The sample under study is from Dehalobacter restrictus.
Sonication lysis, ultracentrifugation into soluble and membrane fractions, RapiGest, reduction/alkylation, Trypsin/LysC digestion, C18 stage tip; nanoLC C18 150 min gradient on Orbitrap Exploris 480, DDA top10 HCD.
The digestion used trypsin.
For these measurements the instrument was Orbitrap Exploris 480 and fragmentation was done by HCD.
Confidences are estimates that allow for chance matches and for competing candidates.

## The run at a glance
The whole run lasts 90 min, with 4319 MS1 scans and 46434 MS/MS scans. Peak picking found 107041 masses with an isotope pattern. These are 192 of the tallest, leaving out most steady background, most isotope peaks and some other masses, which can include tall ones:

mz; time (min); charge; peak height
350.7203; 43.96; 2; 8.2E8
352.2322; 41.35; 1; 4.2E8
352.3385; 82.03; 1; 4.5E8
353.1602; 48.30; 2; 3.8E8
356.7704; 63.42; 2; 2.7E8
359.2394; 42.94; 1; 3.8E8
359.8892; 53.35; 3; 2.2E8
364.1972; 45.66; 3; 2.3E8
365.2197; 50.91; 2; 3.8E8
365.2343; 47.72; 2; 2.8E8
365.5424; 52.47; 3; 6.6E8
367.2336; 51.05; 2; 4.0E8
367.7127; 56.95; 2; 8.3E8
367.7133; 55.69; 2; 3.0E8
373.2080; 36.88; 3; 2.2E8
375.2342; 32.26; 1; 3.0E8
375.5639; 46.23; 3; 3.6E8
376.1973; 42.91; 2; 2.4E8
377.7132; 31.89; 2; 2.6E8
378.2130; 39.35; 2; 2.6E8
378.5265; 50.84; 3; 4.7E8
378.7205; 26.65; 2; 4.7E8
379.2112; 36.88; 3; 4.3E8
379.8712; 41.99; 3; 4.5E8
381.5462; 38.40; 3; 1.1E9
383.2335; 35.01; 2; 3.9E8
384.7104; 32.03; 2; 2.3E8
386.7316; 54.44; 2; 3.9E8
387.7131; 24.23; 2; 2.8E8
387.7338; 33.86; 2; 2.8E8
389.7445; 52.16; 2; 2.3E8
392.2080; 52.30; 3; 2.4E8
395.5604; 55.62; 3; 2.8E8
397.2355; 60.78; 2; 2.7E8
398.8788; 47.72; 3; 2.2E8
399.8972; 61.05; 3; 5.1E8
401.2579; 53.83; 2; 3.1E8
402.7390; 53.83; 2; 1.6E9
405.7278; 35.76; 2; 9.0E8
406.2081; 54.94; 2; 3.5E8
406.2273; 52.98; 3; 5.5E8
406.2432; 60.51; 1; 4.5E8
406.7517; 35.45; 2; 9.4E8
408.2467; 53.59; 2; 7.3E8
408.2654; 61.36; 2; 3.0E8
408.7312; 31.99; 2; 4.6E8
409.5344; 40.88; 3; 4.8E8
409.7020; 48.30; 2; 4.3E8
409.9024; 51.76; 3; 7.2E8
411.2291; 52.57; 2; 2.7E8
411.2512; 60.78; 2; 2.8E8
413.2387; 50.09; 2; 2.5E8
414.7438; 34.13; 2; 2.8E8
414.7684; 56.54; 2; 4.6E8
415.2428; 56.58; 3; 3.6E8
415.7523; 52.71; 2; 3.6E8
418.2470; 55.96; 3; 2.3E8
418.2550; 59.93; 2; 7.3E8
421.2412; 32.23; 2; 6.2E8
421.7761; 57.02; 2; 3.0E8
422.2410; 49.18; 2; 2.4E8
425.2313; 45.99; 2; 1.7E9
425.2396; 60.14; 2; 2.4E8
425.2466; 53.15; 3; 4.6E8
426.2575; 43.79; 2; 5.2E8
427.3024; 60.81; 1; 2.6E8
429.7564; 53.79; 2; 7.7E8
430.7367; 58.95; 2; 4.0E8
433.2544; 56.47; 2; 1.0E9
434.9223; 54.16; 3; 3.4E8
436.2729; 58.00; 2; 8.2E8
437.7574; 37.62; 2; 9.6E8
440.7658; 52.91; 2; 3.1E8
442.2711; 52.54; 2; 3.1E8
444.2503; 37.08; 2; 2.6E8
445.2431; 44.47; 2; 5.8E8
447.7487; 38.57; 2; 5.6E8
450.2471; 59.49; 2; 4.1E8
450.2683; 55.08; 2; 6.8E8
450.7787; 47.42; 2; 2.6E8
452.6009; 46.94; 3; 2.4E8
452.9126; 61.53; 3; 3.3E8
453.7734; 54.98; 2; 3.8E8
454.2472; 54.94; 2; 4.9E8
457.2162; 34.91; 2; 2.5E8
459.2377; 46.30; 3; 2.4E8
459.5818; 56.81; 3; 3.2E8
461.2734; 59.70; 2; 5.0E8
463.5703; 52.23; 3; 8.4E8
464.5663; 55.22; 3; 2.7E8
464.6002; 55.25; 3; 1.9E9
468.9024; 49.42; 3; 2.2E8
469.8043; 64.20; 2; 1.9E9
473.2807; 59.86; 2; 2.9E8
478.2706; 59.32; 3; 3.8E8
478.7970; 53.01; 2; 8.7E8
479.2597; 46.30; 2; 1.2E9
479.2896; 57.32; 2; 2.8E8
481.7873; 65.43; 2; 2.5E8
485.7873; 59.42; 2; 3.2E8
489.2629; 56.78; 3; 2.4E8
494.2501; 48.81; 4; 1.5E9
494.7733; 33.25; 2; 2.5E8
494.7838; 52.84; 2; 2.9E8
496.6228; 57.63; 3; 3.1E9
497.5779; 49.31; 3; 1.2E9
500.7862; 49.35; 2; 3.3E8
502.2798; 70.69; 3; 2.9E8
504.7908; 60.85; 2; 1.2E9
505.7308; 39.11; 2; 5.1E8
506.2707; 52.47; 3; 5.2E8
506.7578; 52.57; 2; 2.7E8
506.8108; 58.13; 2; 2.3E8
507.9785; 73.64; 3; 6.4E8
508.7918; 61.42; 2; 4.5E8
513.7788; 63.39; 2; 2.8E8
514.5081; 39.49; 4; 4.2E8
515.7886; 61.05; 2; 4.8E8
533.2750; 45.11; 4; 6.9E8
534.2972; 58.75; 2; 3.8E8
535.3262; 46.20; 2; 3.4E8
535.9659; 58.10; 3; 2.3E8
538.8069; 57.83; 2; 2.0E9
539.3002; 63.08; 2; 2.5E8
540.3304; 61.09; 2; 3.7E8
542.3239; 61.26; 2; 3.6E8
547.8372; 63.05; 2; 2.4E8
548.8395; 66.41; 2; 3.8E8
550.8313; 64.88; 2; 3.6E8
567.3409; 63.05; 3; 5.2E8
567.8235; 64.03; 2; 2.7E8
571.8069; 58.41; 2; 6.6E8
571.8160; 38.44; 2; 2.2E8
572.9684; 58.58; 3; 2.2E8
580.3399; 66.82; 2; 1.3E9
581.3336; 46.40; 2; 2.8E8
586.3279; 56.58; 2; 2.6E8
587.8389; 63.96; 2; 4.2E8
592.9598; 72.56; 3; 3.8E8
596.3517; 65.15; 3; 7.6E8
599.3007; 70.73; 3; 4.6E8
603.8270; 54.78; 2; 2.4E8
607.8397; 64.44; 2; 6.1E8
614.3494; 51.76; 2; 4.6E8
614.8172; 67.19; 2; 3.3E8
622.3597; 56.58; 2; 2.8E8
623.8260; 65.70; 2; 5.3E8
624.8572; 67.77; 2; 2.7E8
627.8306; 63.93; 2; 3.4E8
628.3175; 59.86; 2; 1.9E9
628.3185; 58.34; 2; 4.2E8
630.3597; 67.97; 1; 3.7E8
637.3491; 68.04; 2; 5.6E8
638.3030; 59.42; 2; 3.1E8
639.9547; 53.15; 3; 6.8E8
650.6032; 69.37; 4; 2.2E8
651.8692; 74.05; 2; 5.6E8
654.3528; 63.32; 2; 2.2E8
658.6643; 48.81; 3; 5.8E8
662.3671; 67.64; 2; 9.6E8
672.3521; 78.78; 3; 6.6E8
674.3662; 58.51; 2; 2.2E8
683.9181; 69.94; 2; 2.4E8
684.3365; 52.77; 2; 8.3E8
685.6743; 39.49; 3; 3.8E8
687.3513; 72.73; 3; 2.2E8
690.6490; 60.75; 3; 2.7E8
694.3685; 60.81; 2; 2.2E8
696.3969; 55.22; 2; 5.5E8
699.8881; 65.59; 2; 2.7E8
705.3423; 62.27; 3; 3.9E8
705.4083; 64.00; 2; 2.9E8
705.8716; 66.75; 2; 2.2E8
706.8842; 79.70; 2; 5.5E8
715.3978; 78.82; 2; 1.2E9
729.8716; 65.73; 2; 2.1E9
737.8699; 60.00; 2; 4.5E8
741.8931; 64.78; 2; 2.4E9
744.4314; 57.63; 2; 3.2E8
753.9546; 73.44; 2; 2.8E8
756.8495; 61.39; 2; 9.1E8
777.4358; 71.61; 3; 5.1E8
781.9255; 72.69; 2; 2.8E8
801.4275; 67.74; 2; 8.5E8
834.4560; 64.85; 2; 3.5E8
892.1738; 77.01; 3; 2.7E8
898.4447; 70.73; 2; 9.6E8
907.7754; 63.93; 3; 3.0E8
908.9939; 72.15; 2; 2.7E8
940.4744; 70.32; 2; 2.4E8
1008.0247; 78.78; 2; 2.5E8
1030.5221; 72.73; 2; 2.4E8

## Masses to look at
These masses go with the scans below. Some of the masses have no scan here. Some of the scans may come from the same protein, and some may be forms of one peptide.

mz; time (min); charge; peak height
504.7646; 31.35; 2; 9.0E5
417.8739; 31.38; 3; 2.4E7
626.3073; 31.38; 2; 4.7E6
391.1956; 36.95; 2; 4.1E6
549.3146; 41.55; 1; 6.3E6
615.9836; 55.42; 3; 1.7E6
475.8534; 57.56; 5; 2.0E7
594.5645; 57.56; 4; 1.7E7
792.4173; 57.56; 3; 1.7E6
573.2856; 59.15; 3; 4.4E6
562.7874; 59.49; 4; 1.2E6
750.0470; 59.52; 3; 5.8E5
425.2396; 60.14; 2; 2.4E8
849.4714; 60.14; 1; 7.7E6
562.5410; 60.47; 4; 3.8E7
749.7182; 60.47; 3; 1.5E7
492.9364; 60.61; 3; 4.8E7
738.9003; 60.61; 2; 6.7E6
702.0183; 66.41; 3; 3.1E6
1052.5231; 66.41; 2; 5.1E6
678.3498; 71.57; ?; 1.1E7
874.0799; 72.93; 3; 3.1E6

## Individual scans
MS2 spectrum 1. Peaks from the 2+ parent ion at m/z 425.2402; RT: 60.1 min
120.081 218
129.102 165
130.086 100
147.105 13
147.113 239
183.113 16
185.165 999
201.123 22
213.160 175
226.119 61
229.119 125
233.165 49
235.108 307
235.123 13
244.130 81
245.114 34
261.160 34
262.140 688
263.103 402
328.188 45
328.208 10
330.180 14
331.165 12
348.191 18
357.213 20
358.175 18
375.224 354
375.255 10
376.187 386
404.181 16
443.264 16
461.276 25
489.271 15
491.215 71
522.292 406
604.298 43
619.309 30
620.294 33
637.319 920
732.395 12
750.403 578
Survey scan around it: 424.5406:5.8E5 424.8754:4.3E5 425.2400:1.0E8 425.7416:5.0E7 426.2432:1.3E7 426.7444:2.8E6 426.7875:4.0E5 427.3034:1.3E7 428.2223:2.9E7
Fragment annotation: y1 +K 147.113; y2 +D 262.140; y3 +L 375.224; y4 +F 522.292; y5 +D 637.319; y6 +L 750.403; b2 +VL 213.160; b3 +D 328.188; y1-H2O 129.102; y1-NH3 130.086; y2-H2O 244.130; y2-NH3 245.114; y3-H2O 357.213; y5-H2O 619.309; y5-NH3 620.294; y6-H2O 732.395; a2 185.165; int LD-CO 201.123; int LD 229.119; int FL-CO 233.165; int DF-CO 235.108; int FL 261.160; int DF 263.103; int LDF 376.187; int LDFL 489.271; int DFLD 491.215; Imm-F 120.081
Putative IDs:
1. VLDFLDK 95%

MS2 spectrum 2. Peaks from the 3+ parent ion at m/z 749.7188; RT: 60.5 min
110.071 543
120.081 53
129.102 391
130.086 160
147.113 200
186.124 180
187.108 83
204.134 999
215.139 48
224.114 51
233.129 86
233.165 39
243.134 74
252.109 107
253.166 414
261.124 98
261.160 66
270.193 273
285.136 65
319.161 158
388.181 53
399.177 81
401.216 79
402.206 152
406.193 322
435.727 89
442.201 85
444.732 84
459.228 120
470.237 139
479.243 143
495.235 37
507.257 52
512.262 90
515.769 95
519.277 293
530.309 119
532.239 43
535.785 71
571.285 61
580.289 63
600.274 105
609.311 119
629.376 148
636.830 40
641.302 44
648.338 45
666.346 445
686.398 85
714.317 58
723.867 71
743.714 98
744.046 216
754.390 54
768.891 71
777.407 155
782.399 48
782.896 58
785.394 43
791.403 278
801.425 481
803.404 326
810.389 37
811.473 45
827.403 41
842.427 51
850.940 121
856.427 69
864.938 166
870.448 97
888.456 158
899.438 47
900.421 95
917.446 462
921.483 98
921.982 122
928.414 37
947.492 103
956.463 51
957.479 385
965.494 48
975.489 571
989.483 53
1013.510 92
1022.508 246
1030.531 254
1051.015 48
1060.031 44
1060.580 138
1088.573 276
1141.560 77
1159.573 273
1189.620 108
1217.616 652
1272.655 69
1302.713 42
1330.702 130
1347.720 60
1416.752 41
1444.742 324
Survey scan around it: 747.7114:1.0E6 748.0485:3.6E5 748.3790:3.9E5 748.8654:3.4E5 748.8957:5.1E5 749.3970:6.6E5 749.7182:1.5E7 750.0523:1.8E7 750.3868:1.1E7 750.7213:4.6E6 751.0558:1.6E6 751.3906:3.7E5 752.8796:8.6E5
Fragment annotation: y1 +K 147.113; y2 +G 204.134; y3 +D 319.161; y4 +S 406.193; y5 +L 519.277; y6 +F 666.346; y7 +H 803.404; y7^2+ 402.206; y8 +N 917.446; y8^2+ 459.228; y9 +I 1030.531; y9^2+ 515.769; y10 +E 1159.573; y10^2+ 580.289; y11 +L 1272.655; y11^2+ 636.830; y13^2+ +SS 723.867; y18^2+ 989.483; b2 +IR 270.193; b4 +PY 530.309; b5 +V 629.376; b6 +G 686.398; b7 +D 801.425; b7^2+ 401.216; b8 +S 888.456; b8^2+ 444.732; b9 +S 975.489; b10 +L 1088.573; b11 +E 1217.616; b11^2+ 609.311; b12 +I 1330.702; b13 +N 1444.742; b14^2+ +H 791.403; b15^2+ +F 864.938; b16^2+ +L 921.483; b18^2+ +SD 1022.508; b19^2+ +G 1051.015; y1-H2O 129.102; y1-NH3 130.086; y2-H2O 186.124; y2-NH3 187.108; y4-H2O 388.181; y6-H2O 648.338; y7-H2O 785.394; y8-H2O 899.438; y8-NH3 900.421; y9-NH3 1013.510; y9-NH3^2+ 507.257; y10-H2O 1141.560; y10-H2O^2+ 571.285; b2-NH3 253.166; b8-H2O 870.448; b8-H2O^2+ 435.727; b9-H2O 957.479; b9-H2O^2+ 479.243; b10-H2O^2+ 535.785; b14-H2O^2+ 782.399; b14-NH3^2+ 782.896; b15-NH3^2+ 856.427; a9 947.492; a10 1060.580; a11 1189.620; a12 1302.713; a13 1416.752; precursor-H2O^3+ 743.714; precursor-NH3^3+ 744.046; int LE-CO 215.139; int NH-CO 224.114; int PY-CO 233.129; int FL-CO 233.165; int LE 243.134; int NH 252.109; int PY 261.124; int FL 261.160; int HF 285.136; int NHF 399.177; int INHF 512.262; int PYVGD 532.239; Imm-H 110.071; Imm-F 120.081; b16^2+ M+1 921.982
Putative IDs:
1. IRPYVGDSSLEINHFLSDGK 99%

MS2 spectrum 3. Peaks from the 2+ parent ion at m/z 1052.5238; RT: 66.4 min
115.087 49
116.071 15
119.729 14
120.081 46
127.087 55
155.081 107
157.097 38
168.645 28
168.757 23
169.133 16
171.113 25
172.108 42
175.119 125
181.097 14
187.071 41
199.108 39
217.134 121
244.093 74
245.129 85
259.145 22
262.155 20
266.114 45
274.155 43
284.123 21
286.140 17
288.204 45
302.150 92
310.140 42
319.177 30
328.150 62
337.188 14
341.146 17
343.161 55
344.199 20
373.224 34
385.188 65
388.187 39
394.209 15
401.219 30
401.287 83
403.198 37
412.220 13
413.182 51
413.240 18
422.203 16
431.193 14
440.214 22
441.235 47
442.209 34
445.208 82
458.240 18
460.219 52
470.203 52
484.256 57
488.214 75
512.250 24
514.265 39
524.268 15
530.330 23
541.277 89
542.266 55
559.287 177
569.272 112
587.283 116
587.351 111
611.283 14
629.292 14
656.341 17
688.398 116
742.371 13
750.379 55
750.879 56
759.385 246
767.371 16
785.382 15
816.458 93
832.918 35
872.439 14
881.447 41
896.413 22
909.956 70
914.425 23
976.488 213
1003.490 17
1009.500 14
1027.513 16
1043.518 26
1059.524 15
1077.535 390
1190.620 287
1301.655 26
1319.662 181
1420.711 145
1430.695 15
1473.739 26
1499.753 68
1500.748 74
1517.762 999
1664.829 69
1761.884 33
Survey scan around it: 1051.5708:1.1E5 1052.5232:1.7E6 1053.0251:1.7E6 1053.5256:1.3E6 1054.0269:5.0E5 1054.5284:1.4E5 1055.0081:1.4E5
Fragment annotation: y1 +R 175.119; y2 +I 288.204; y3 +L 401.287; y4 +E 530.330; y5 +G 587.351; y6 +T 688.398; y7 +Q 816.458; y8 +C(cam) 976.488; y9 +T 1077.535; y10 +L 1190.620; y11 +E 1319.662; y12 +T 1420.711; y13 +P 1517.762; y13^2+ 759.385; y14 +F 1664.829; y14^2+ 832.918; y15 +P 1761.884; y15^2+ 881.447; y16^2+ +G 909.956; b2 +VG 157.097; b3 +E 286.140; b4 +G 343.161; b5 +P 440.214; b6 +F 587.283; b8 +PT 785.382; b9 +E 914.425; b10 +L 1027.513; y9-H2O 1059.524; y11-H2O 1301.655; y13-H2O 1499.753; y13-NH3 1500.748; y13-H2O^2+ 750.379; y15-H2O^2+ 872.439; b5-H2O 422.203; b6-H2O 569.272; b8-H2O 767.371; b9-H2O 896.413; b10-H2O 1009.500; a5 412.220; a6 559.287; precursor-H2O^2+ 1043.518; int GP-CO 127.087; int GP 155.081; int PT-CO 171.113; int PT-H2O 181.097; int GE 187.071; int PT 199.108; int PF-CO 217.134; int GEG 244.093; int PF 245.129; int EGP-H2O 266.114; int EGP 284.123; int GPF 302.150; int PTE-H2O 310.140; int PTE 328.150; int GEGP 341.146; int GELI 413.240; int EGPF 431.193; int PTEL 441.235; Imm-F 120.081; y13-H2O^2+ M+1 750.879
Putative IDs:
1. VGEGPFPTELTC(cam)QTGELIR 99%

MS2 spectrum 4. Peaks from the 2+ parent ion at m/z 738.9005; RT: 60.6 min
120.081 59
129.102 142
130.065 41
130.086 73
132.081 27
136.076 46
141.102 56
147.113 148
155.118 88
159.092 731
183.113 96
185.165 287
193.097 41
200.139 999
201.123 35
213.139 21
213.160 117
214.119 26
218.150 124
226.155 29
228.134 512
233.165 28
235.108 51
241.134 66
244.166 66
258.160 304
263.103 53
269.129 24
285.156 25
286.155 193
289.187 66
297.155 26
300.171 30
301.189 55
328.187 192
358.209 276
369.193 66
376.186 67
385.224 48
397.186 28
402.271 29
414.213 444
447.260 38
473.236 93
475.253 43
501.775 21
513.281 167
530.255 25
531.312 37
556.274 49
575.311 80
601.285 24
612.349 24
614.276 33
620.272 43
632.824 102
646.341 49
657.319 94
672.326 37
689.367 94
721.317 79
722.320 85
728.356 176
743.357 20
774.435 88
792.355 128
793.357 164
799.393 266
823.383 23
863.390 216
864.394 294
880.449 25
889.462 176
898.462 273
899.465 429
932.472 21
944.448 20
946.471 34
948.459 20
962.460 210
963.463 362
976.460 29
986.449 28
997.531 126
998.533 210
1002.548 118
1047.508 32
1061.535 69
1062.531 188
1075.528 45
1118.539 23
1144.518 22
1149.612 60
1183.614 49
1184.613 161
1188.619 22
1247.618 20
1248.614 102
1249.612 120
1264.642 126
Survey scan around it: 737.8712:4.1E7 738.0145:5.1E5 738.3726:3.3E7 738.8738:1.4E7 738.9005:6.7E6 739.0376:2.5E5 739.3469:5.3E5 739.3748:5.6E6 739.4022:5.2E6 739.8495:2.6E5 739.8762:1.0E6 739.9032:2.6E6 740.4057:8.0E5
Relative to scan 1, this peptide measures about 627.32 Da heavier. Recurring here: that scan's b2, b3 and y1. Moved by the same mass: scan 1's y2 to 889.462 (y8 here), y3 to 1002.548 (y9 here), y4 to 1149.612 (y10 here), y5 to 1264.642 (y11 here).
Fragment annotation: y1 +K 147.113; y2 +A 218.150; y3 +A 289.187; y4 +L 402.271; y5 +E 531.312; y6 +D 646.341; y7 +K 774.435; y8 +D 889.462; y9 +L 1002.548; y9^2+ 501.775; y10 +F 1149.612; y10^2+ 575.311; y11 +D 1264.642; y11^2+ 632.824; y12^2+ +L 689.367; b2 +VL 213.160; b3 +D 328.187; b4 +F 475.253; b9 1075.528; b10 +L 1188.619; y1-H2O 129.102; y1-NH3 130.086; y2-H2O 200.139; y2-NH3 201.123; y11-NH3 1247.618; a2 185.165; a4 447.260; Imm-F 120.081
Putative IDs:
1. VLDFLDKDELAAK 99%

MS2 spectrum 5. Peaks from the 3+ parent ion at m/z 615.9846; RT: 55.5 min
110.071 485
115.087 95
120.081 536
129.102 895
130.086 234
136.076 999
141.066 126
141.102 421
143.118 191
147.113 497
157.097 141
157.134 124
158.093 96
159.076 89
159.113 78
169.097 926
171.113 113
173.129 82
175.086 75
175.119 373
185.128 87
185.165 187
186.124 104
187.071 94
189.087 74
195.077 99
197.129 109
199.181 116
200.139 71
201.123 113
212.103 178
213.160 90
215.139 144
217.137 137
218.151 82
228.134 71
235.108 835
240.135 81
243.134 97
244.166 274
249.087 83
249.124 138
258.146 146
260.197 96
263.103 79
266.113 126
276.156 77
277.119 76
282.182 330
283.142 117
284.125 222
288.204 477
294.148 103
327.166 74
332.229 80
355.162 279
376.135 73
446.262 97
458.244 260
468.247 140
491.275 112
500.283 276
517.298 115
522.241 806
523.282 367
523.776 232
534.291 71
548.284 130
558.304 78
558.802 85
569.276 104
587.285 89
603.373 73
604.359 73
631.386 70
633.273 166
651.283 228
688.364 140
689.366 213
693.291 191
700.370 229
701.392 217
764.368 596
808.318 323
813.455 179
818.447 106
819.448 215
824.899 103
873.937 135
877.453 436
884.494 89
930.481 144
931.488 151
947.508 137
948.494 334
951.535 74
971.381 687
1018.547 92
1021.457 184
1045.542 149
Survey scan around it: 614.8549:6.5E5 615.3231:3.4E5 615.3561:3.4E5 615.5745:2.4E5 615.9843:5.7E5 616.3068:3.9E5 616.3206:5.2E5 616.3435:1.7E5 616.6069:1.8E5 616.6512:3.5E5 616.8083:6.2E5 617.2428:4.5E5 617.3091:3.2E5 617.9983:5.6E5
Fragment annotation: y1 +K 147.113; y3 +GK 332.229; y5 +SD 534.291; y9 1045.542; y16^2+ 873.937; b2 +VG 157.097; y1-NH3 130.086; a2 129.102; Imm-H 110.071; Imm-F 120.081
Putative IDs:
1. VGDSSLEINHFLSDGKK 80%

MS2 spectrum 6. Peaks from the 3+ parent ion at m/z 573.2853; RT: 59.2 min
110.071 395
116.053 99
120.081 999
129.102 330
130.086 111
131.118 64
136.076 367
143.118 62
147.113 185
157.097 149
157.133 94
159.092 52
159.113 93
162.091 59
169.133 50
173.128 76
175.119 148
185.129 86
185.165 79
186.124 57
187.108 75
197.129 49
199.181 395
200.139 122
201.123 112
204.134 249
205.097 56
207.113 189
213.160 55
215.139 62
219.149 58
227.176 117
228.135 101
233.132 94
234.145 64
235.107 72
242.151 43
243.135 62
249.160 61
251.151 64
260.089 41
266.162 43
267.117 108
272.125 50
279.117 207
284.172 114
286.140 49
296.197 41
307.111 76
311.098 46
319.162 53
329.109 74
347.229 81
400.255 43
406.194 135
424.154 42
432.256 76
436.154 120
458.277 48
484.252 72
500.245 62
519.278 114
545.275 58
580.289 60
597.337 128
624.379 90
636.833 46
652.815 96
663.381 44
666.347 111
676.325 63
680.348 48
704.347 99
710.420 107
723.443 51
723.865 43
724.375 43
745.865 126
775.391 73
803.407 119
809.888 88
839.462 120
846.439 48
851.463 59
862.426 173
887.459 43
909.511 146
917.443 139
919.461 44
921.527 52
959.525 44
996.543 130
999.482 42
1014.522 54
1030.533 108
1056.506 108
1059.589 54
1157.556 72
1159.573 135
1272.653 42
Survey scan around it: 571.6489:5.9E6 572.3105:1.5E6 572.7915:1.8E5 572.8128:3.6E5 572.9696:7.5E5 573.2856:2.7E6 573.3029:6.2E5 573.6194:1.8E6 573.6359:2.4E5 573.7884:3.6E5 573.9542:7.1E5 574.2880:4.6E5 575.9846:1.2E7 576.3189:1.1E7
Relative to scan 2, this peptide measures about 529.30 Da lighter. Recurring here: that scan's y7, y8, y9, y10, y10^2+, y11, y11^2+ and y13^2+. Shifted by that mass: scan 2's b6 to 157.097 (b2 here), b7 to 272.125 (b3 here).
Fragment annotation: y1 +K 147.113; y2 +G 204.134; y3 +D 319.162; y4 +S 406.194; y5 +L 519.278; y6 +F 666.347; y7 +H 803.407; y8 +N 917.443; y9 +I 1030.533; y10 +E 1159.573; y10^2+ 580.289; y11 +L 1272.653; y11^2+ 636.833; y12^2+ +S 680.348; y13^2+ +S 723.865; y15^2+ +GD 809.888; b2 +VG 157.097; b3 +D 272.125; y1-NH3 130.086; y2-H2O 186.124; y2-NH3 187.108; a2 129.102; int GDS 260.089; Imm-H 110.071; Imm-F 120.081
Putative IDs:
1. VGDSSLEINHFLSDGK 99%

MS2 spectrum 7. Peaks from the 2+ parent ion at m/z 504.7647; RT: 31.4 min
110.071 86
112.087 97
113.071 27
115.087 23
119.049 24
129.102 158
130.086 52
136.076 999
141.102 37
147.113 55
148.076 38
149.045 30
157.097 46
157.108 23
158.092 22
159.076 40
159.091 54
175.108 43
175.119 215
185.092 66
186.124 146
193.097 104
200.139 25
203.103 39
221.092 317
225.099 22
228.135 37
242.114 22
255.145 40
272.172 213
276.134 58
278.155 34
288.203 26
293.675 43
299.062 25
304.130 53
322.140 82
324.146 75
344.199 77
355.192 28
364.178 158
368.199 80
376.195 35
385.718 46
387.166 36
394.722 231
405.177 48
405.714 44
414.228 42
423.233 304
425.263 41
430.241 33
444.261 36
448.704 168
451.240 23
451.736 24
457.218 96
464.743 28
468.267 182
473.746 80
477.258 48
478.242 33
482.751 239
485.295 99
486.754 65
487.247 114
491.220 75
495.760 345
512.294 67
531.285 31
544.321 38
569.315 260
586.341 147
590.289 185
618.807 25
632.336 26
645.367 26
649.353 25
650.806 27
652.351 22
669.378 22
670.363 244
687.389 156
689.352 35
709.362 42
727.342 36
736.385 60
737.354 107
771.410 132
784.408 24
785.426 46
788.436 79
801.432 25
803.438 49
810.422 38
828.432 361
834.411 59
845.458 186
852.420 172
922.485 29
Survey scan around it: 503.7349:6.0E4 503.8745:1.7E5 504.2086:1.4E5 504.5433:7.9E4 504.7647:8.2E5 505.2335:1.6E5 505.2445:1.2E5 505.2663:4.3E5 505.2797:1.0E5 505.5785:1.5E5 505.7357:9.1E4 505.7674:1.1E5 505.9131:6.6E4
Fragment annotation: y1 +R 175.119; y2 +P 272.172; y4 +GR 485.295; y5 +T 586.341; y5^2+ 293.675; y6 +T 687.389; y6^2+ 344.199; y7 +T 788.436; y7^2+ 394.722; y8 +G 845.458; y8^2+ 423.233; b2 +YG 221.092; b3 +T 322.140; b7 737.354; b8 +P 834.411; y1-H2O 157.108; y1-NH3 158.092; y2-NH3 255.145; y4-NH3 468.267; y5-NH3 569.315; y6-H2O 669.378; y6-NH3 670.363; y7-NH3 771.410; y7-H2O^2+ 385.718; y8-NH3 828.432; y8-H2O^2+ 414.228; b3-H2O 304.130; b4-H2O 405.177; a2 193.097; a7 709.362; precursor-H2O^2+ 495.760; int GT 159.076; int TT-CO 175.108; int TT-H2O 185.092; int TT 203.103; Imm-R-NH3 112.087; Imm-Y 136.076
Putative IDs:
1. YGTTTGRPR 99%

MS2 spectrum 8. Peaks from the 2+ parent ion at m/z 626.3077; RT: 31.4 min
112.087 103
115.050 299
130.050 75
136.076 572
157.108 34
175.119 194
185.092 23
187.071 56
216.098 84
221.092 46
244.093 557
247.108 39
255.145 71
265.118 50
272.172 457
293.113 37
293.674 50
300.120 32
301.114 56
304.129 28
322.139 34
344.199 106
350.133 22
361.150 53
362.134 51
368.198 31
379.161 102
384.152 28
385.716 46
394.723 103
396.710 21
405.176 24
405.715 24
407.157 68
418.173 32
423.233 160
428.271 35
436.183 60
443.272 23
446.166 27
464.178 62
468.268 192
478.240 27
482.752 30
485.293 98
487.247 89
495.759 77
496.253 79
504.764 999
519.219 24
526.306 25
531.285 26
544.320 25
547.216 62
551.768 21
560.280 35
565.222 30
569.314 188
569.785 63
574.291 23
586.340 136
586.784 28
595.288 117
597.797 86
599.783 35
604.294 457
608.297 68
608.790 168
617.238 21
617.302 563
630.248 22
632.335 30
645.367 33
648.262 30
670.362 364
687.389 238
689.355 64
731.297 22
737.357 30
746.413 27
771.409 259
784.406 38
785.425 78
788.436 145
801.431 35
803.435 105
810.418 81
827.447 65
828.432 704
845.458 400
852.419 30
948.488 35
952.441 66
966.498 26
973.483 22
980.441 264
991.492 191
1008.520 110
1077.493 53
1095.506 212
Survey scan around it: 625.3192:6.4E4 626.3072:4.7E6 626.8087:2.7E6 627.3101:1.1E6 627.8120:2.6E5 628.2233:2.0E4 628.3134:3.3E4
Compared with scan 7, this peptide measures about 243.09 Da heavier. Shared peaks include scan 7's y4, y5, y6, y6^2+, y7, y7^2+, y8 and y8^2+. Moved by the same mass: scan 7's b2 to 464.178 (b5 here), b3 to 565.222 (b6 here), b7 to 980.441 (b10 here), b8 to 1077.493 (b11 here).
Fragment annotation: y1 +R 175.119; y2 +P 272.172; y3 +R 428.271; y4 +G 485.293; y5 +T 586.340; y6 +T 687.389; y6^2+ 344.199; y7 +T 788.436; y7^2+ 394.723; y8 +G 845.458; y8^2+ 423.233; y9 +Y 1008.520; y9^2+ 504.764; y11^2+ +GE 597.797; b2 +GG 115.050; b3 +E 244.093; b4 +Y 407.157; b5 +G 464.178; b6 +T 565.222; b10 980.441; b11 +P 1077.493; y1-H2O 157.108; y2-NH3 255.145; y4-NH3 468.268; y5-NH3 569.314; y6-NH3 670.362; y7-NH3 771.409; y7-H2O^2+ 385.716; y8-H2O 827.447; y8-NH3 828.432; y9-NH3 991.492; y9-H2O^2+ 495.759; y9-NH3^2+ 496.253; y10-H2O^2+ 560.280; b5-H2O 446.166; b6-H2O 547.216; b7-H2O 648.262; a3 216.098; a4 379.161; a5 436.183; a10 952.441; precursor-H2O^2+ 617.302; int GE 187.071; int YG 221.092; int EY-CO 265.118; int EY 293.113; int YGT-H2O 304.129; int YGT 322.139; int GEY 350.133; Imm-R-NH3 112.087; Imm-Y 136.076
Putative IDs:
1. GGEYGTTTGRPR 99%

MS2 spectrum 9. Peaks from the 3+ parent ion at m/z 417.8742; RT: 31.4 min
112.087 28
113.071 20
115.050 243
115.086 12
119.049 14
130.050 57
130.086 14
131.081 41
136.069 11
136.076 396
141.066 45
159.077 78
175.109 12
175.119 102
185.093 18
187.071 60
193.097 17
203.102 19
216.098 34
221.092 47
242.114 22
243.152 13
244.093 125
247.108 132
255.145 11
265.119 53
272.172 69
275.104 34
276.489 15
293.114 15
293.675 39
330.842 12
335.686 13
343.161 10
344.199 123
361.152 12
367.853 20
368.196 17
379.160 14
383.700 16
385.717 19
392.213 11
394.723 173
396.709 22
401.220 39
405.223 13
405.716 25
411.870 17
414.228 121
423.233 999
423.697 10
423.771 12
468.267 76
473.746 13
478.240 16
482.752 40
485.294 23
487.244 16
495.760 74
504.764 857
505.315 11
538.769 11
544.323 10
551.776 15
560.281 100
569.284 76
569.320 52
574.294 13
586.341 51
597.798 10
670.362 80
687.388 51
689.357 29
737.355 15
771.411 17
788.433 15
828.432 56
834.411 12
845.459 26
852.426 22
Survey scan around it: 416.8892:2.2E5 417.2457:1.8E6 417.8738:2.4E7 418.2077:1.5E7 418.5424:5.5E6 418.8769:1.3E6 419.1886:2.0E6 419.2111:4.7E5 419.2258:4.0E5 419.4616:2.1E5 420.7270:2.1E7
Same neutral mass as scan 8, in a different charge state and at about the same time. The peaks in common include that scan's y6, y6^2+, y7, y7^2+, y8, y8^2+, y9^2+ and y11^2+.
Fragment annotation: y1 +R 175.119; y2 +P 272.172; y4 +GR 485.294; y4^2+ 243.152; y5 +T 586.341; y5^2+ 293.675; y6 +T 687.388; y6^2+ 344.199; y7 +T 788.433; y7^2+ 394.723; y8 +G 845.459; y8^2+ 423.233; y9^2+ +Y 504.764; y10^2+ +E 569.284; y11^2+ +G 597.798; b2 +GG 115.050; b3 +E 244.093; y2-NH3 255.145; y4-NH3 468.267; y5-NH3 569.320; y6-NH3 670.362; y6-NH3^2+ 335.686; y7-NH3 771.411; y7-H2O^2+ 385.717; y8-NH3 828.432; y8-H2O^2+ 414.228; y9-H2O^2+ 495.760; y10-H2O^2+ 560.281; a3 216.098; precursor-H2O^3+ 411.870; int GT-CO 131.081; int GT-H2O 141.066; int GT 159.077; int TT-CO 175.109; int TT-H2O 185.093; int GE 187.071; int YG-CO 193.097; int TT 203.102; int YG 221.092; int EY-CO 265.119; int EY-H2O 275.104; int EY 293.114; Imm-R-NH3 112.087; Imm-Y 136.076
Putative IDs:
1. GGEYGTTTGRPR 99%

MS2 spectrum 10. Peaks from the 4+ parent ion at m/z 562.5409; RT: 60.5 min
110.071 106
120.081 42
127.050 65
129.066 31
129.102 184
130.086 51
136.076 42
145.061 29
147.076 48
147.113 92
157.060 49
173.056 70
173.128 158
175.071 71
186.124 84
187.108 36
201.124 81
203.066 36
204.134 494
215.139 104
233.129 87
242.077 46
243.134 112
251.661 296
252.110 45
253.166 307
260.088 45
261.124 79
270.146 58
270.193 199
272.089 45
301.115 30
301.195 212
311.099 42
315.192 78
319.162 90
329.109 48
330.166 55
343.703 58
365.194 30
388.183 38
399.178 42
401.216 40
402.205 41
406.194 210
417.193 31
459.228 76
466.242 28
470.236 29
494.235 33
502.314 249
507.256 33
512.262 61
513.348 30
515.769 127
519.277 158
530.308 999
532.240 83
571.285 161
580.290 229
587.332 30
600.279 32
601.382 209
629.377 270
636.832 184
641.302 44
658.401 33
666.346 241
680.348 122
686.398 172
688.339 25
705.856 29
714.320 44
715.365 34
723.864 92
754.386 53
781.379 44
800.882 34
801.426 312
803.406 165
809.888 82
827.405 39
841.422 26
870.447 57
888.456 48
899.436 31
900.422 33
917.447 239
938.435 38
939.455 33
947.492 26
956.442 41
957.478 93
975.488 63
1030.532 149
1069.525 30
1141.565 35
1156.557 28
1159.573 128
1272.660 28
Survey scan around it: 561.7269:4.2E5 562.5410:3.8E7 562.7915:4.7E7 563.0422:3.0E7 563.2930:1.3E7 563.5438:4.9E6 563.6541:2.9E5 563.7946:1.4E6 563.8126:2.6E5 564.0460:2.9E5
Same neutral mass as scan 2, in a different charge state and at about the same time. Shared peaks include that scan's y8^2+, y9, y9^2+, y10, y10^2+, y11, y11^2+ and y13^2+.
Fragment annotation: y1 +K 147.113; y2 +G 204.134; y3 +D 319.162; y4 +S 406.194; y5 +L 519.277; y6 +F 666.346; y7 +H 803.406; y7^2+ 402.205; y8 +N 917.447; y8^2+ 459.228; y9 +I 1030.532; y9^2+ 515.769; y10 +E 1159.573; y10^2+ 580.290; y11 +L 1272.660; y11^2+ 636.832; y12^2+ +S 680.348; y13^2+ +S 723.864; y14^2+ +D 781.379; y15^2+ +G 809.888; b2 +IR 270.193; b4 +PY 530.308; b5 +V 629.377; b5^2+ 315.192; b6 +G 686.398; b6^2+ 343.703; b7 +D 801.426; b7^2+ 401.216; b8 +S 888.456; b9 +S 975.488; y1-H2O 129.102; y1-NH3 130.086; y2-H2O 186.124; y2-NH3 187.108; y4-H2O 388.183; y8-H2O 899.436; y8-NH3 900.422; y9-NH3^2+ 507.256; y10-H2O 1141.565; y10-H2O^2+ 571.285; y15-H2O^2+ 800.882; b2-NH3 253.166; b8-H2O 870.447; b9-H2O 957.478; a4 502.314; a5 601.382; a6 658.401; a9 947.492; int GD-CO 145.061; int SS-CO 147.076; int SS-H2O 157.060; int GD 173.056; int SL-CO 173.128; int SS 175.071; int SL 201.124; int DS 203.066; int LE-CO 215.139; int PY-CO 233.129; int GDS-H2O 242.077; int LE 243.134; int NH 252.110; int GDS 260.088; int PY 261.124; int SLE 330.166; int INH 365.194; int NHF 399.178; int EINH 494.235; int INHF 512.262; int PYVGD 532.240; Imm-H 110.071; Imm-F 120.081; Imm-Y 136.076
Putative IDs:
1. IRPYVGDSSLEINHFLSDGK 99%

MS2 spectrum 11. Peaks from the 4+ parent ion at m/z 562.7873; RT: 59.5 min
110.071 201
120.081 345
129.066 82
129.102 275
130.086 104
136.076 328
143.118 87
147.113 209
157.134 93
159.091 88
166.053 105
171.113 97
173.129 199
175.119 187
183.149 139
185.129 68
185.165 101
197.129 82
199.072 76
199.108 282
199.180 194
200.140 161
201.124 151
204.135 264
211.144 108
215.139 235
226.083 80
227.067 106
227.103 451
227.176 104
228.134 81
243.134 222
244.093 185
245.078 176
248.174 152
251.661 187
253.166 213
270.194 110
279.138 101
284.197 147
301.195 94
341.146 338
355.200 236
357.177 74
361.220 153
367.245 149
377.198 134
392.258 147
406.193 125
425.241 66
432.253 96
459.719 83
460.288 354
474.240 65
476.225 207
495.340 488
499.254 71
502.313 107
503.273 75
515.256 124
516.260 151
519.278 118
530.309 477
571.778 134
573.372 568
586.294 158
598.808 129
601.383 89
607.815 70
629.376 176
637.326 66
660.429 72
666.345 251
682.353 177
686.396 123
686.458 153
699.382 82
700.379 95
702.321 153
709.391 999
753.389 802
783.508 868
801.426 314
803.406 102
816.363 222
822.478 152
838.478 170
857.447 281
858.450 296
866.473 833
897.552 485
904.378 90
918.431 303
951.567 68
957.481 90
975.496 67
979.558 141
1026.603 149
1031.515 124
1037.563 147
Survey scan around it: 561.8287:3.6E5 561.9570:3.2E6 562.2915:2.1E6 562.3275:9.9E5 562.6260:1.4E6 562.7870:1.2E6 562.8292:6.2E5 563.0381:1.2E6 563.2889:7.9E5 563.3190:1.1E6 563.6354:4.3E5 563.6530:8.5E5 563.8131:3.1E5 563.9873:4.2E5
Against scan 2, this peptide measures about 0.99 Da heavier. The peaks in common include scan 2's b7, b9, y1, y2, y4, y5, y6 and y7. Moved by the same mass, divided by the ion's charge: scan 2's y8 to 918.431, y8^2+ to 459.719, y9 to 1031.515, y9^2+ to 516.260, y11^2+ to 637.326.
Fragment annotation: y1 +K 147.113; y2 +G 204.135; y4 +SD 406.193; y5 +L 519.278; y6 +F 666.345; y7 +H 803.406; y8 +N(deam) 918.431; y8^2+ 459.719; y9 +I 1031.515; y9^2+ 516.260; y11^2+ +LE 637.326; b2 +IR 270.194; b3 +P 367.245; b4 +Y 530.309; b5 +V 629.376; b6 +G 686.396; b7 +D 801.426; b9 +SS 975.496; y1-H2O 129.102; y1-NH3 130.086; y10-H2O^2+ 571.778; b2-NH3 253.166; b3-H2O^2+ 175.119; b9-H2O 957.481; a4 502.313; a5 601.383; Imm-H 110.071; Imm-F 120.081; Imm-Y 136.076
Putative IDs:
1. IRPYVGDSSLEIN(deam)HFLSDGK 99%

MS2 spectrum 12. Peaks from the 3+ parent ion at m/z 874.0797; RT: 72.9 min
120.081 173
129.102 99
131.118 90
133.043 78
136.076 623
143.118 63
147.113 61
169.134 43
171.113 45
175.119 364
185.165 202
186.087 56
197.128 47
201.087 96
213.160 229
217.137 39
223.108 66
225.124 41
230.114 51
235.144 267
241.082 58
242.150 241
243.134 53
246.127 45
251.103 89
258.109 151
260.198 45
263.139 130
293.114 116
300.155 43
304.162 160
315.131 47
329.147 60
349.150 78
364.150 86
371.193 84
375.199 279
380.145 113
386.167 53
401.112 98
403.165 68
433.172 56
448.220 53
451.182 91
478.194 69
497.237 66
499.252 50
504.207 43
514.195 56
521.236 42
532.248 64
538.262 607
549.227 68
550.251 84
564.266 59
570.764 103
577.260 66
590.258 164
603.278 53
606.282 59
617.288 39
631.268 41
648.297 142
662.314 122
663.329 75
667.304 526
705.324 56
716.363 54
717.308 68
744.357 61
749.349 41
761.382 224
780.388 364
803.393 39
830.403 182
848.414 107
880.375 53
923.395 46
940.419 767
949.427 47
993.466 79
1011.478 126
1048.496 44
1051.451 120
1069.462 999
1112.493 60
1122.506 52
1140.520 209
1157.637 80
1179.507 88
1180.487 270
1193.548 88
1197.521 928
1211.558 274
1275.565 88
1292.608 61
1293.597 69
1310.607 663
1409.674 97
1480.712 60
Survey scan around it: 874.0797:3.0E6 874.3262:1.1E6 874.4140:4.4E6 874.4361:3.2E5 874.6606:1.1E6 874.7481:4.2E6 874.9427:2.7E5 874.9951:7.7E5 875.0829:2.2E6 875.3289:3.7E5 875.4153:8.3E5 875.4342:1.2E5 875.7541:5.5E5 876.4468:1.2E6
Fragment annotation: y1 +R 175.119; y2 +E 304.162; y3 +A 375.199; y4 +Y 538.262; y5 +E 667.304; y6 +L 780.388; y7 +C(cam) 940.419; y8 +E 1069.462; y9 +Q 1197.521; y11 +VL 1409.674; y12 +A 1480.712; b2 +VY 263.139; b4 +GQ 448.220; b5 +E 577.260; b6 +A 648.297; b7 +L 761.382; b8 +S 848.414; b9 +Y 1011.478; b10 +E 1140.520; b11 +A 1211.558; y4-NH3 521.236; y7-NH3 923.395; y8-H2O 1051.451; y9-H2O 1179.507; y9-NH3 1180.487; y9-H2O^2+ 590.258; b6-NH3 631.268; b7-NH3 744.357; b8-H2O 830.403; b9-H2O 993.466; b10-H2O 1122.506; b11-H2O 1193.548; b12-H2O 1292.608; b12-NH3 1293.597; a2 235.144; precursor^2+ 1310.607; int AV-CO 143.118; int AV 171.113; int VL-CO 185.165; int GQ 186.087; int EA 201.087; int VL 213.160; int SY-CO 223.108; int LE-H2O 225.124; int QE-CO 230.114; int LQ 242.150; int LE 243.134; int SY 251.103; int QE 258.109; int YE 293.114; int EAV 300.155; int GQE 315.131; int QEA 329.147; int YGQ 349.150; int YEA 364.150; int LQE 371.193; int SYE 380.145; int GQEA 386.167; int EC(cam)L 403.165; int SYEA 451.182; int YGQE 478.194; Imm-C(cam) 133.043; Imm-Y 136.076
Putative IDs:
1. VYGQEALSYEAVLQEC(cam)LEYAER 99%

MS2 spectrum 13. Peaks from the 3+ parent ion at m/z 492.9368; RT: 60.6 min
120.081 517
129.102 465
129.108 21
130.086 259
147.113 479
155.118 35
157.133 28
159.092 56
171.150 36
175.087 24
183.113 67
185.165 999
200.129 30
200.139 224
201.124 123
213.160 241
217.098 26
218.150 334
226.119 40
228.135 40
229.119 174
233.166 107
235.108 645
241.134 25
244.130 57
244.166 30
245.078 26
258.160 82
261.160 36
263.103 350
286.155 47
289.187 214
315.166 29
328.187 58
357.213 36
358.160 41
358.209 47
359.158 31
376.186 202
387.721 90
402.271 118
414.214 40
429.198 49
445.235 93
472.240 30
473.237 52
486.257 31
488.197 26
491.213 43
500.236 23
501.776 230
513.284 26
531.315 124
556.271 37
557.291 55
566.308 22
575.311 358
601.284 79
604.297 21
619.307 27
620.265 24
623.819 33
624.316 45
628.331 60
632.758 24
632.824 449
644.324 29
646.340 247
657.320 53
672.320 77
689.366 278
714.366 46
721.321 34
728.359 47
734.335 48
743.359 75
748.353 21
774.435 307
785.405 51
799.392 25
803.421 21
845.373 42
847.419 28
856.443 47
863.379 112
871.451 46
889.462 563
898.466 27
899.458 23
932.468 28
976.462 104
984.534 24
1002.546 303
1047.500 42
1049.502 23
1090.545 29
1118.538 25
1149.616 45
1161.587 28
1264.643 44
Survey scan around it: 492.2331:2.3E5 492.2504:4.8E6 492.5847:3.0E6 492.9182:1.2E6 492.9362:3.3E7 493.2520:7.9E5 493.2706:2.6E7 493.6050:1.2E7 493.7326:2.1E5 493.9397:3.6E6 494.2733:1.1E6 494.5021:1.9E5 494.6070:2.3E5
Same neutral mass as scan 4, in a different charge state and at about the same time. Shared peaks include scan 4's y8, y9, y9^2+, y10, y10^2+, y11, y11^2+ and y12^2+.
Fragment annotation: y1 +K 147.113; y2 +A 218.150; y3 +A 289.187; y4 +L 402.271; y5 +E 531.315; y6 +D 646.340; y7 +K 774.435; y7^2+ 387.721; y8 +D 889.462; y8^2+ 445.235; y9 +L 1002.546; y9^2+ 501.776; y10 +F 1149.616; y10^2+ 575.311; y11 +D 1264.643; y11^2+ 632.824; y12^2+ +L 689.366; b2 +VL 213.160; b3 +D 328.187; y1-H2O 129.102; y1-NH3 130.086; y2-H2O 200.139; y2-NH3 201.124; y6-H2O 628.331; y8-H2O 871.451; y9-H2O 984.534; y10-H2O^2+ 566.308; y11-H2O^2+ 623.819; y11-NH3^2+ 624.316; a2 185.165; int LD 229.119; int FL-CO 233.166; int DF-CO 235.108; int DK 244.130; int DE 245.078; int FL 261.160; int DF 263.103; int LDK 357.213; int DEL 358.160; int DKD 359.158; int LDF 376.186; int DELA 429.198; int LDKD 472.240; int KDEL 486.257; int DKDE 488.197; int DFLD 491.213; Imm-F 120.081
Putative IDs:
1. VLDFLDKDELAAK 99%

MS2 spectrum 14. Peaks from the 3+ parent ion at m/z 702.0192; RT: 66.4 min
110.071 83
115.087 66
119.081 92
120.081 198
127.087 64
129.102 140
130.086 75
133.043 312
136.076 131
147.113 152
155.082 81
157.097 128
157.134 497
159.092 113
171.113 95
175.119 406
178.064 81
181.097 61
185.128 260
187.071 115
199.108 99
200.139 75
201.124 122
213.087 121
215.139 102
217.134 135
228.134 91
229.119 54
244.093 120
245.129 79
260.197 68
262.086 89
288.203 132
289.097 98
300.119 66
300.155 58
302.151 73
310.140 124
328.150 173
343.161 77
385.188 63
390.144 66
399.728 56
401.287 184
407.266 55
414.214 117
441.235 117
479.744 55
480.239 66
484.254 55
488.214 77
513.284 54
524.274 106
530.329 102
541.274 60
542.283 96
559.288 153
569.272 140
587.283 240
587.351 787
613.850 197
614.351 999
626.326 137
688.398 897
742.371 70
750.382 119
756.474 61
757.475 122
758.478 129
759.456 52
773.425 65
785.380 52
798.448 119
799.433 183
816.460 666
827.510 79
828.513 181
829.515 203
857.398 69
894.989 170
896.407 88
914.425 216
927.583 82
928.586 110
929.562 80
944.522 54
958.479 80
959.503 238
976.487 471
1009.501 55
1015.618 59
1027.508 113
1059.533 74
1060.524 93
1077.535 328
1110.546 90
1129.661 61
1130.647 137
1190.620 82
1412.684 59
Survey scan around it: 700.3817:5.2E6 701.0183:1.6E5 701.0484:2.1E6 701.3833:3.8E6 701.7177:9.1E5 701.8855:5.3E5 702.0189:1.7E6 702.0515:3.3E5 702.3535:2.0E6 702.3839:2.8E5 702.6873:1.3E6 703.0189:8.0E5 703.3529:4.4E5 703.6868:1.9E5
The same neutral mass as scan 3, at another charge and at about the same time. Recurring here: scan 3's y3, y4, y5, y6, y7, y8, y9 and y10.
Fragment annotation: y1 +R 175.119; y2 +I 288.203; y3 +L 401.287; y4 +E 530.329; y5 +G 587.351; y6 +T 688.398; y7 +Q 816.460; y8 +C(cam) 976.487; y9 +T 1077.535; y10 +L 1190.620; b2 +VG 157.097; b4 +EG 343.161; b6 +PF 587.283; b8 +PT 785.380; b9 +E 914.425; b10 +L 1027.508; y7-H2O 798.448; y7-NH3 799.433; y7-H2O^2+ 399.728; y8-H2O 958.479; y8-H2O^2+ 479.744; y8-NH3^2+ 480.239; y9-H2O 1059.533; y13-H2O^2+ 750.382; b6-H2O 569.272; b9-H2O 896.407; b10-H2O 1009.501; b11-H2O 1110.546; a2 129.102; a6 559.288; int GP-CO 127.087; int GP 155.082; int PT-CO 171.113; int PT-H2O 181.097; int GE 187.071; int PT 199.108; int LT 215.139; int PF-CO 217.134; int GEG 244.093; int PF 245.129; int TC(cam) 262.086; int C(cam)Q 289.097; int GEL 300.155; int GPF 302.151; int PTE-H2O 310.140; int PTE 328.150; int TC(cam)Q 390.144; int PTEL 441.235; int PTELT 542.283; Imm-F 120.081; Imm-C(cam) 133.043
Putative IDs:
1. VGEGPFPTELTC(cam)QTGELIR 99%

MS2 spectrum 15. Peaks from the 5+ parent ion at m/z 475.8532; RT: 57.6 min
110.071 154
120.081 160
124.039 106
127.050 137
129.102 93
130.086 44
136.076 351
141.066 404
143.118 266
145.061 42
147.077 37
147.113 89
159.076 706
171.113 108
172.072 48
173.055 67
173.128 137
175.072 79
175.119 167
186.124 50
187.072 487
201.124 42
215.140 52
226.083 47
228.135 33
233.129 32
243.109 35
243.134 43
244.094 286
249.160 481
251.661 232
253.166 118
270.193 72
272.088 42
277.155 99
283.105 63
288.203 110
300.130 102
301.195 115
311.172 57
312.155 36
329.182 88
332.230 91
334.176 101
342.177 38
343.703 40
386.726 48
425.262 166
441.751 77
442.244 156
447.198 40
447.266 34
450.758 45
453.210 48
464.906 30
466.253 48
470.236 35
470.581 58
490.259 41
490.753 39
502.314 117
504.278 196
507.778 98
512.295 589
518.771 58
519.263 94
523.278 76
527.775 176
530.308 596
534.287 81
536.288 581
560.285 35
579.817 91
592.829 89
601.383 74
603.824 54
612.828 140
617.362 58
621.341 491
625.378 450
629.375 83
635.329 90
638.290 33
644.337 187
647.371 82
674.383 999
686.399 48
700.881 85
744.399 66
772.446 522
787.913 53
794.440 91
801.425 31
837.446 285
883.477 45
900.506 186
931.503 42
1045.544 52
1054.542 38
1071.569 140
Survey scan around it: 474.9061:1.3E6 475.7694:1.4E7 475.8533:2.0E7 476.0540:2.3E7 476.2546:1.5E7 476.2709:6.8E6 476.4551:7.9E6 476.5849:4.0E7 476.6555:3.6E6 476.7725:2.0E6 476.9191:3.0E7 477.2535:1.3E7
Against scan 2, the neutral mass is about 128.10 Da heavier. Shared peaks include scan 2's b2, b4, b5, b6, b7 and y1. Shifted by that mass: scan 2's y2 to 332.230 (y3 here), y4 to 534.287 (y5 here), y5 to 647.371 (y6 here), y6 to 794.440 (y7 here), y7 to 931.503 (y8 here).
Fragment annotation: y1 +K 147.113; y3 +GK 332.230; y5 +SD 534.287; y6 +L 647.371; y7 +F 794.440; y8 +H 931.503; y8^2+ 466.253; y8^3+ 311.172; y9 +N 1045.544; y9^2+ 523.278; y10^2+ +I 579.817; y11^2+ +E 644.337; y12^2+ +L 700.881; y13^2+ +S 744.399; y14^2+ +S 787.913; b2 +IR 270.193; b4 +PY 530.308; b5 +V 629.375; b6 +G 686.399; b6^2+ 343.703; b7 +D 801.425; y1-H2O 129.102; y1-NH3 130.086; y11-H2O^2+ 635.329; b2-NH3 253.166; b3-H2O^2+ 175.119; b4-H2O 512.295; a4 502.314; a5 601.383; Imm-H 110.071; Imm-F 120.081; Imm-Y 136.076
Putative IDs:
1. IRPYVGDSSLEINHFLSDGKK 99%
Likely interfering peptide: GEGLGNQFLSHIR/3 at m/z 476.59, with b2 187.072; b3 244.094; y2 288.203; y3 425.262; y5 625.378; y6 772.446; y7 900.506; y9 1071.569

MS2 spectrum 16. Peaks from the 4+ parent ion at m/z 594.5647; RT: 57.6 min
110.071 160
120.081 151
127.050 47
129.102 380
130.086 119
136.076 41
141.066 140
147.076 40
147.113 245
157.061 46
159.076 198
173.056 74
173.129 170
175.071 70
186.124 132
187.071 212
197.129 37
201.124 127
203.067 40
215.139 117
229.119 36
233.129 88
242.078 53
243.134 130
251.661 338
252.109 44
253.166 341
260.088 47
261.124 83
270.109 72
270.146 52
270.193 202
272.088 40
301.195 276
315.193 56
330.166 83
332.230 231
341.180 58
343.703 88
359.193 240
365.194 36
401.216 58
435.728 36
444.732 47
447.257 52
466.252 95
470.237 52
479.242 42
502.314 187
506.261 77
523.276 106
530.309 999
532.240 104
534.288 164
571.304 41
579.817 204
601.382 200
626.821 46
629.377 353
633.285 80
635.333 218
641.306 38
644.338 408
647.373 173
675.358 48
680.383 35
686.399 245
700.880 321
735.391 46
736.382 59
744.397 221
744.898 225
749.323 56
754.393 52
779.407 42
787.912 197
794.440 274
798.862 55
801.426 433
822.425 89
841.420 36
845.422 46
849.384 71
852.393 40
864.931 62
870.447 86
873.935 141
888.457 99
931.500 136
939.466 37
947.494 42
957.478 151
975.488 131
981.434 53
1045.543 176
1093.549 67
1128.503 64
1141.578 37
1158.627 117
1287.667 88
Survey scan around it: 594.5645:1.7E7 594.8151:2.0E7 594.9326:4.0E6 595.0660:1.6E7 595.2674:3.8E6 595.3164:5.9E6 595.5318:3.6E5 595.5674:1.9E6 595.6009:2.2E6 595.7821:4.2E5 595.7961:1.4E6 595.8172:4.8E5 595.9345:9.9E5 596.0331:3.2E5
The same neutral mass as scan 15, at another charge and at about the same time. Shared peaks include that scan's y8^2+, y9, y9^2+, y10^2+, y11^2+, y12^2+, y13^2+ and y14^2+.
Fragment annotation: y1 +K 147.113; y3 +GK 332.230; y4 +D 447.257; y5 +S 534.288; y6 +L 647.373; y7 +F 794.440; y8 +H 931.500; y8^2+ 466.252; y9 +N 1045.543; y9^2+ 523.276; y10 +I 1158.627; y10^2+ 579.817; y11 +E 1287.667; y11^2+ 644.338; y12^2+ +L 700.880; y13^2+ +S 744.397; y14^2+ +S 787.912; y15^2+ +D 845.422; y16^2+ +G 873.935; b2 +IR 270.193; b4 +PY 530.309; b5 +V 629.377; b5^2+ 315.193; b6 +G 686.399; b6^2+ 343.703; b7 +D 801.426; b7^2+ 401.216; b8 +S 888.457; b8^2+ 444.732; b9 +S 975.488; b15^2+ 864.931; y1-H2O 129.102; y1-NH3 130.086; y10-NH3^2+ 571.304; y11-H2O^2+ 635.333; y13-H2O^2+ 735.391; b2-NH3 253.166; b8-H2O 870.447; b8-H2O^2+ 435.728; b9-H2O 957.478; b9-H2O^2+ 479.242; a4 502.314; a5 601.382; a9 947.494; int SS-CO 147.076; int SS-H2O 157.061; int GD 173.056; int SL-CO 173.129; int SS 175.071; int GK 186.124; int SL 201.124; int DS 203.067; int LE-CO 215.139; int PY-CO 233.129; int GDS-H2O 242.078; int LE 243.134; int NH 252.109; int GDS 260.088; int PY 261.124; int SLE 330.166; int INH 365.194; int PYVGD 532.240; Imm-H 110.071; Imm-F 120.081; Imm-Y 136.076; y13^2+ M+1 744.898
Putative IDs:
1. IRPYVGDSSLEINHFLSDGKK 99%
Likely interfering peptide: GEVMTHFESQMFPDK/3 at m/z 594.93, with b2 187.071; y3 359.193; y4 506.261; y7 852.393; y8 981.434; y9 1128.503

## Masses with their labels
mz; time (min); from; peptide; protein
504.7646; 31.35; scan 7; YGTTTGRPR; purA
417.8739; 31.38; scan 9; GGEYGTTTGRPR; purA
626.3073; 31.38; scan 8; GGEYGTTTGRPR; purA
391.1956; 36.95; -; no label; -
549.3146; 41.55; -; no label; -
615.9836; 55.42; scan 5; VGDSSLEINHFLSDGKK (uncertain); purA, if the peptide is right
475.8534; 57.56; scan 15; IRPYVGDSSLEINHFLSDGKK; purA
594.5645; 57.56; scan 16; IRPYVGDSSLEINHFLSDGKK; purA
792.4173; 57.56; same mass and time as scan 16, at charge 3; IRPYVGDSSLEINHFLSDGKK; purA
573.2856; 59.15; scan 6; VGDSSLEINHFLSDGK; purA
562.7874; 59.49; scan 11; IRPYVGDSSLEIN(deam)HFLSDGK; purA
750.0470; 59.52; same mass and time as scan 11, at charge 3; IRPYVGDSSLEIN(deam)HFLSDGK; purA
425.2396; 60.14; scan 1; VLDFLDK; purA
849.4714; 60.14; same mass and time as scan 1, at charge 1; VLDFLDK; purA
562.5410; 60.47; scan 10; IRPYVGDSSLEINHFLSDGK; purA
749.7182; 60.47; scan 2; IRPYVGDSSLEINHFLSDGK; purA
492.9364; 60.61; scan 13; VLDFLDKDELAAK; purA
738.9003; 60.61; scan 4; VLDFLDKDELAAK; purA
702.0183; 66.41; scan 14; VGEGPFPTELTC(cam)QTGELIR; purA
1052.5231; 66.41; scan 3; VGEGPFPTELTC(cam)QTGELIR; purA
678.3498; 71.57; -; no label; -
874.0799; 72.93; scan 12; VYGQEALSYEAVLQEC(cam)LEYAER; purA

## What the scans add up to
- Scans 1, 2, 3, 4, 6, 7, 8, 9, 10, 11, 12, 13, 14, 15 and 16: 9 peptides of Adenylosuccinate synthetase (purA, A0A857DMI8). These scans cover residues 147-159, 174-216, 272-290 and 293-304 of its 427 residues. Scan 5 may belong here too.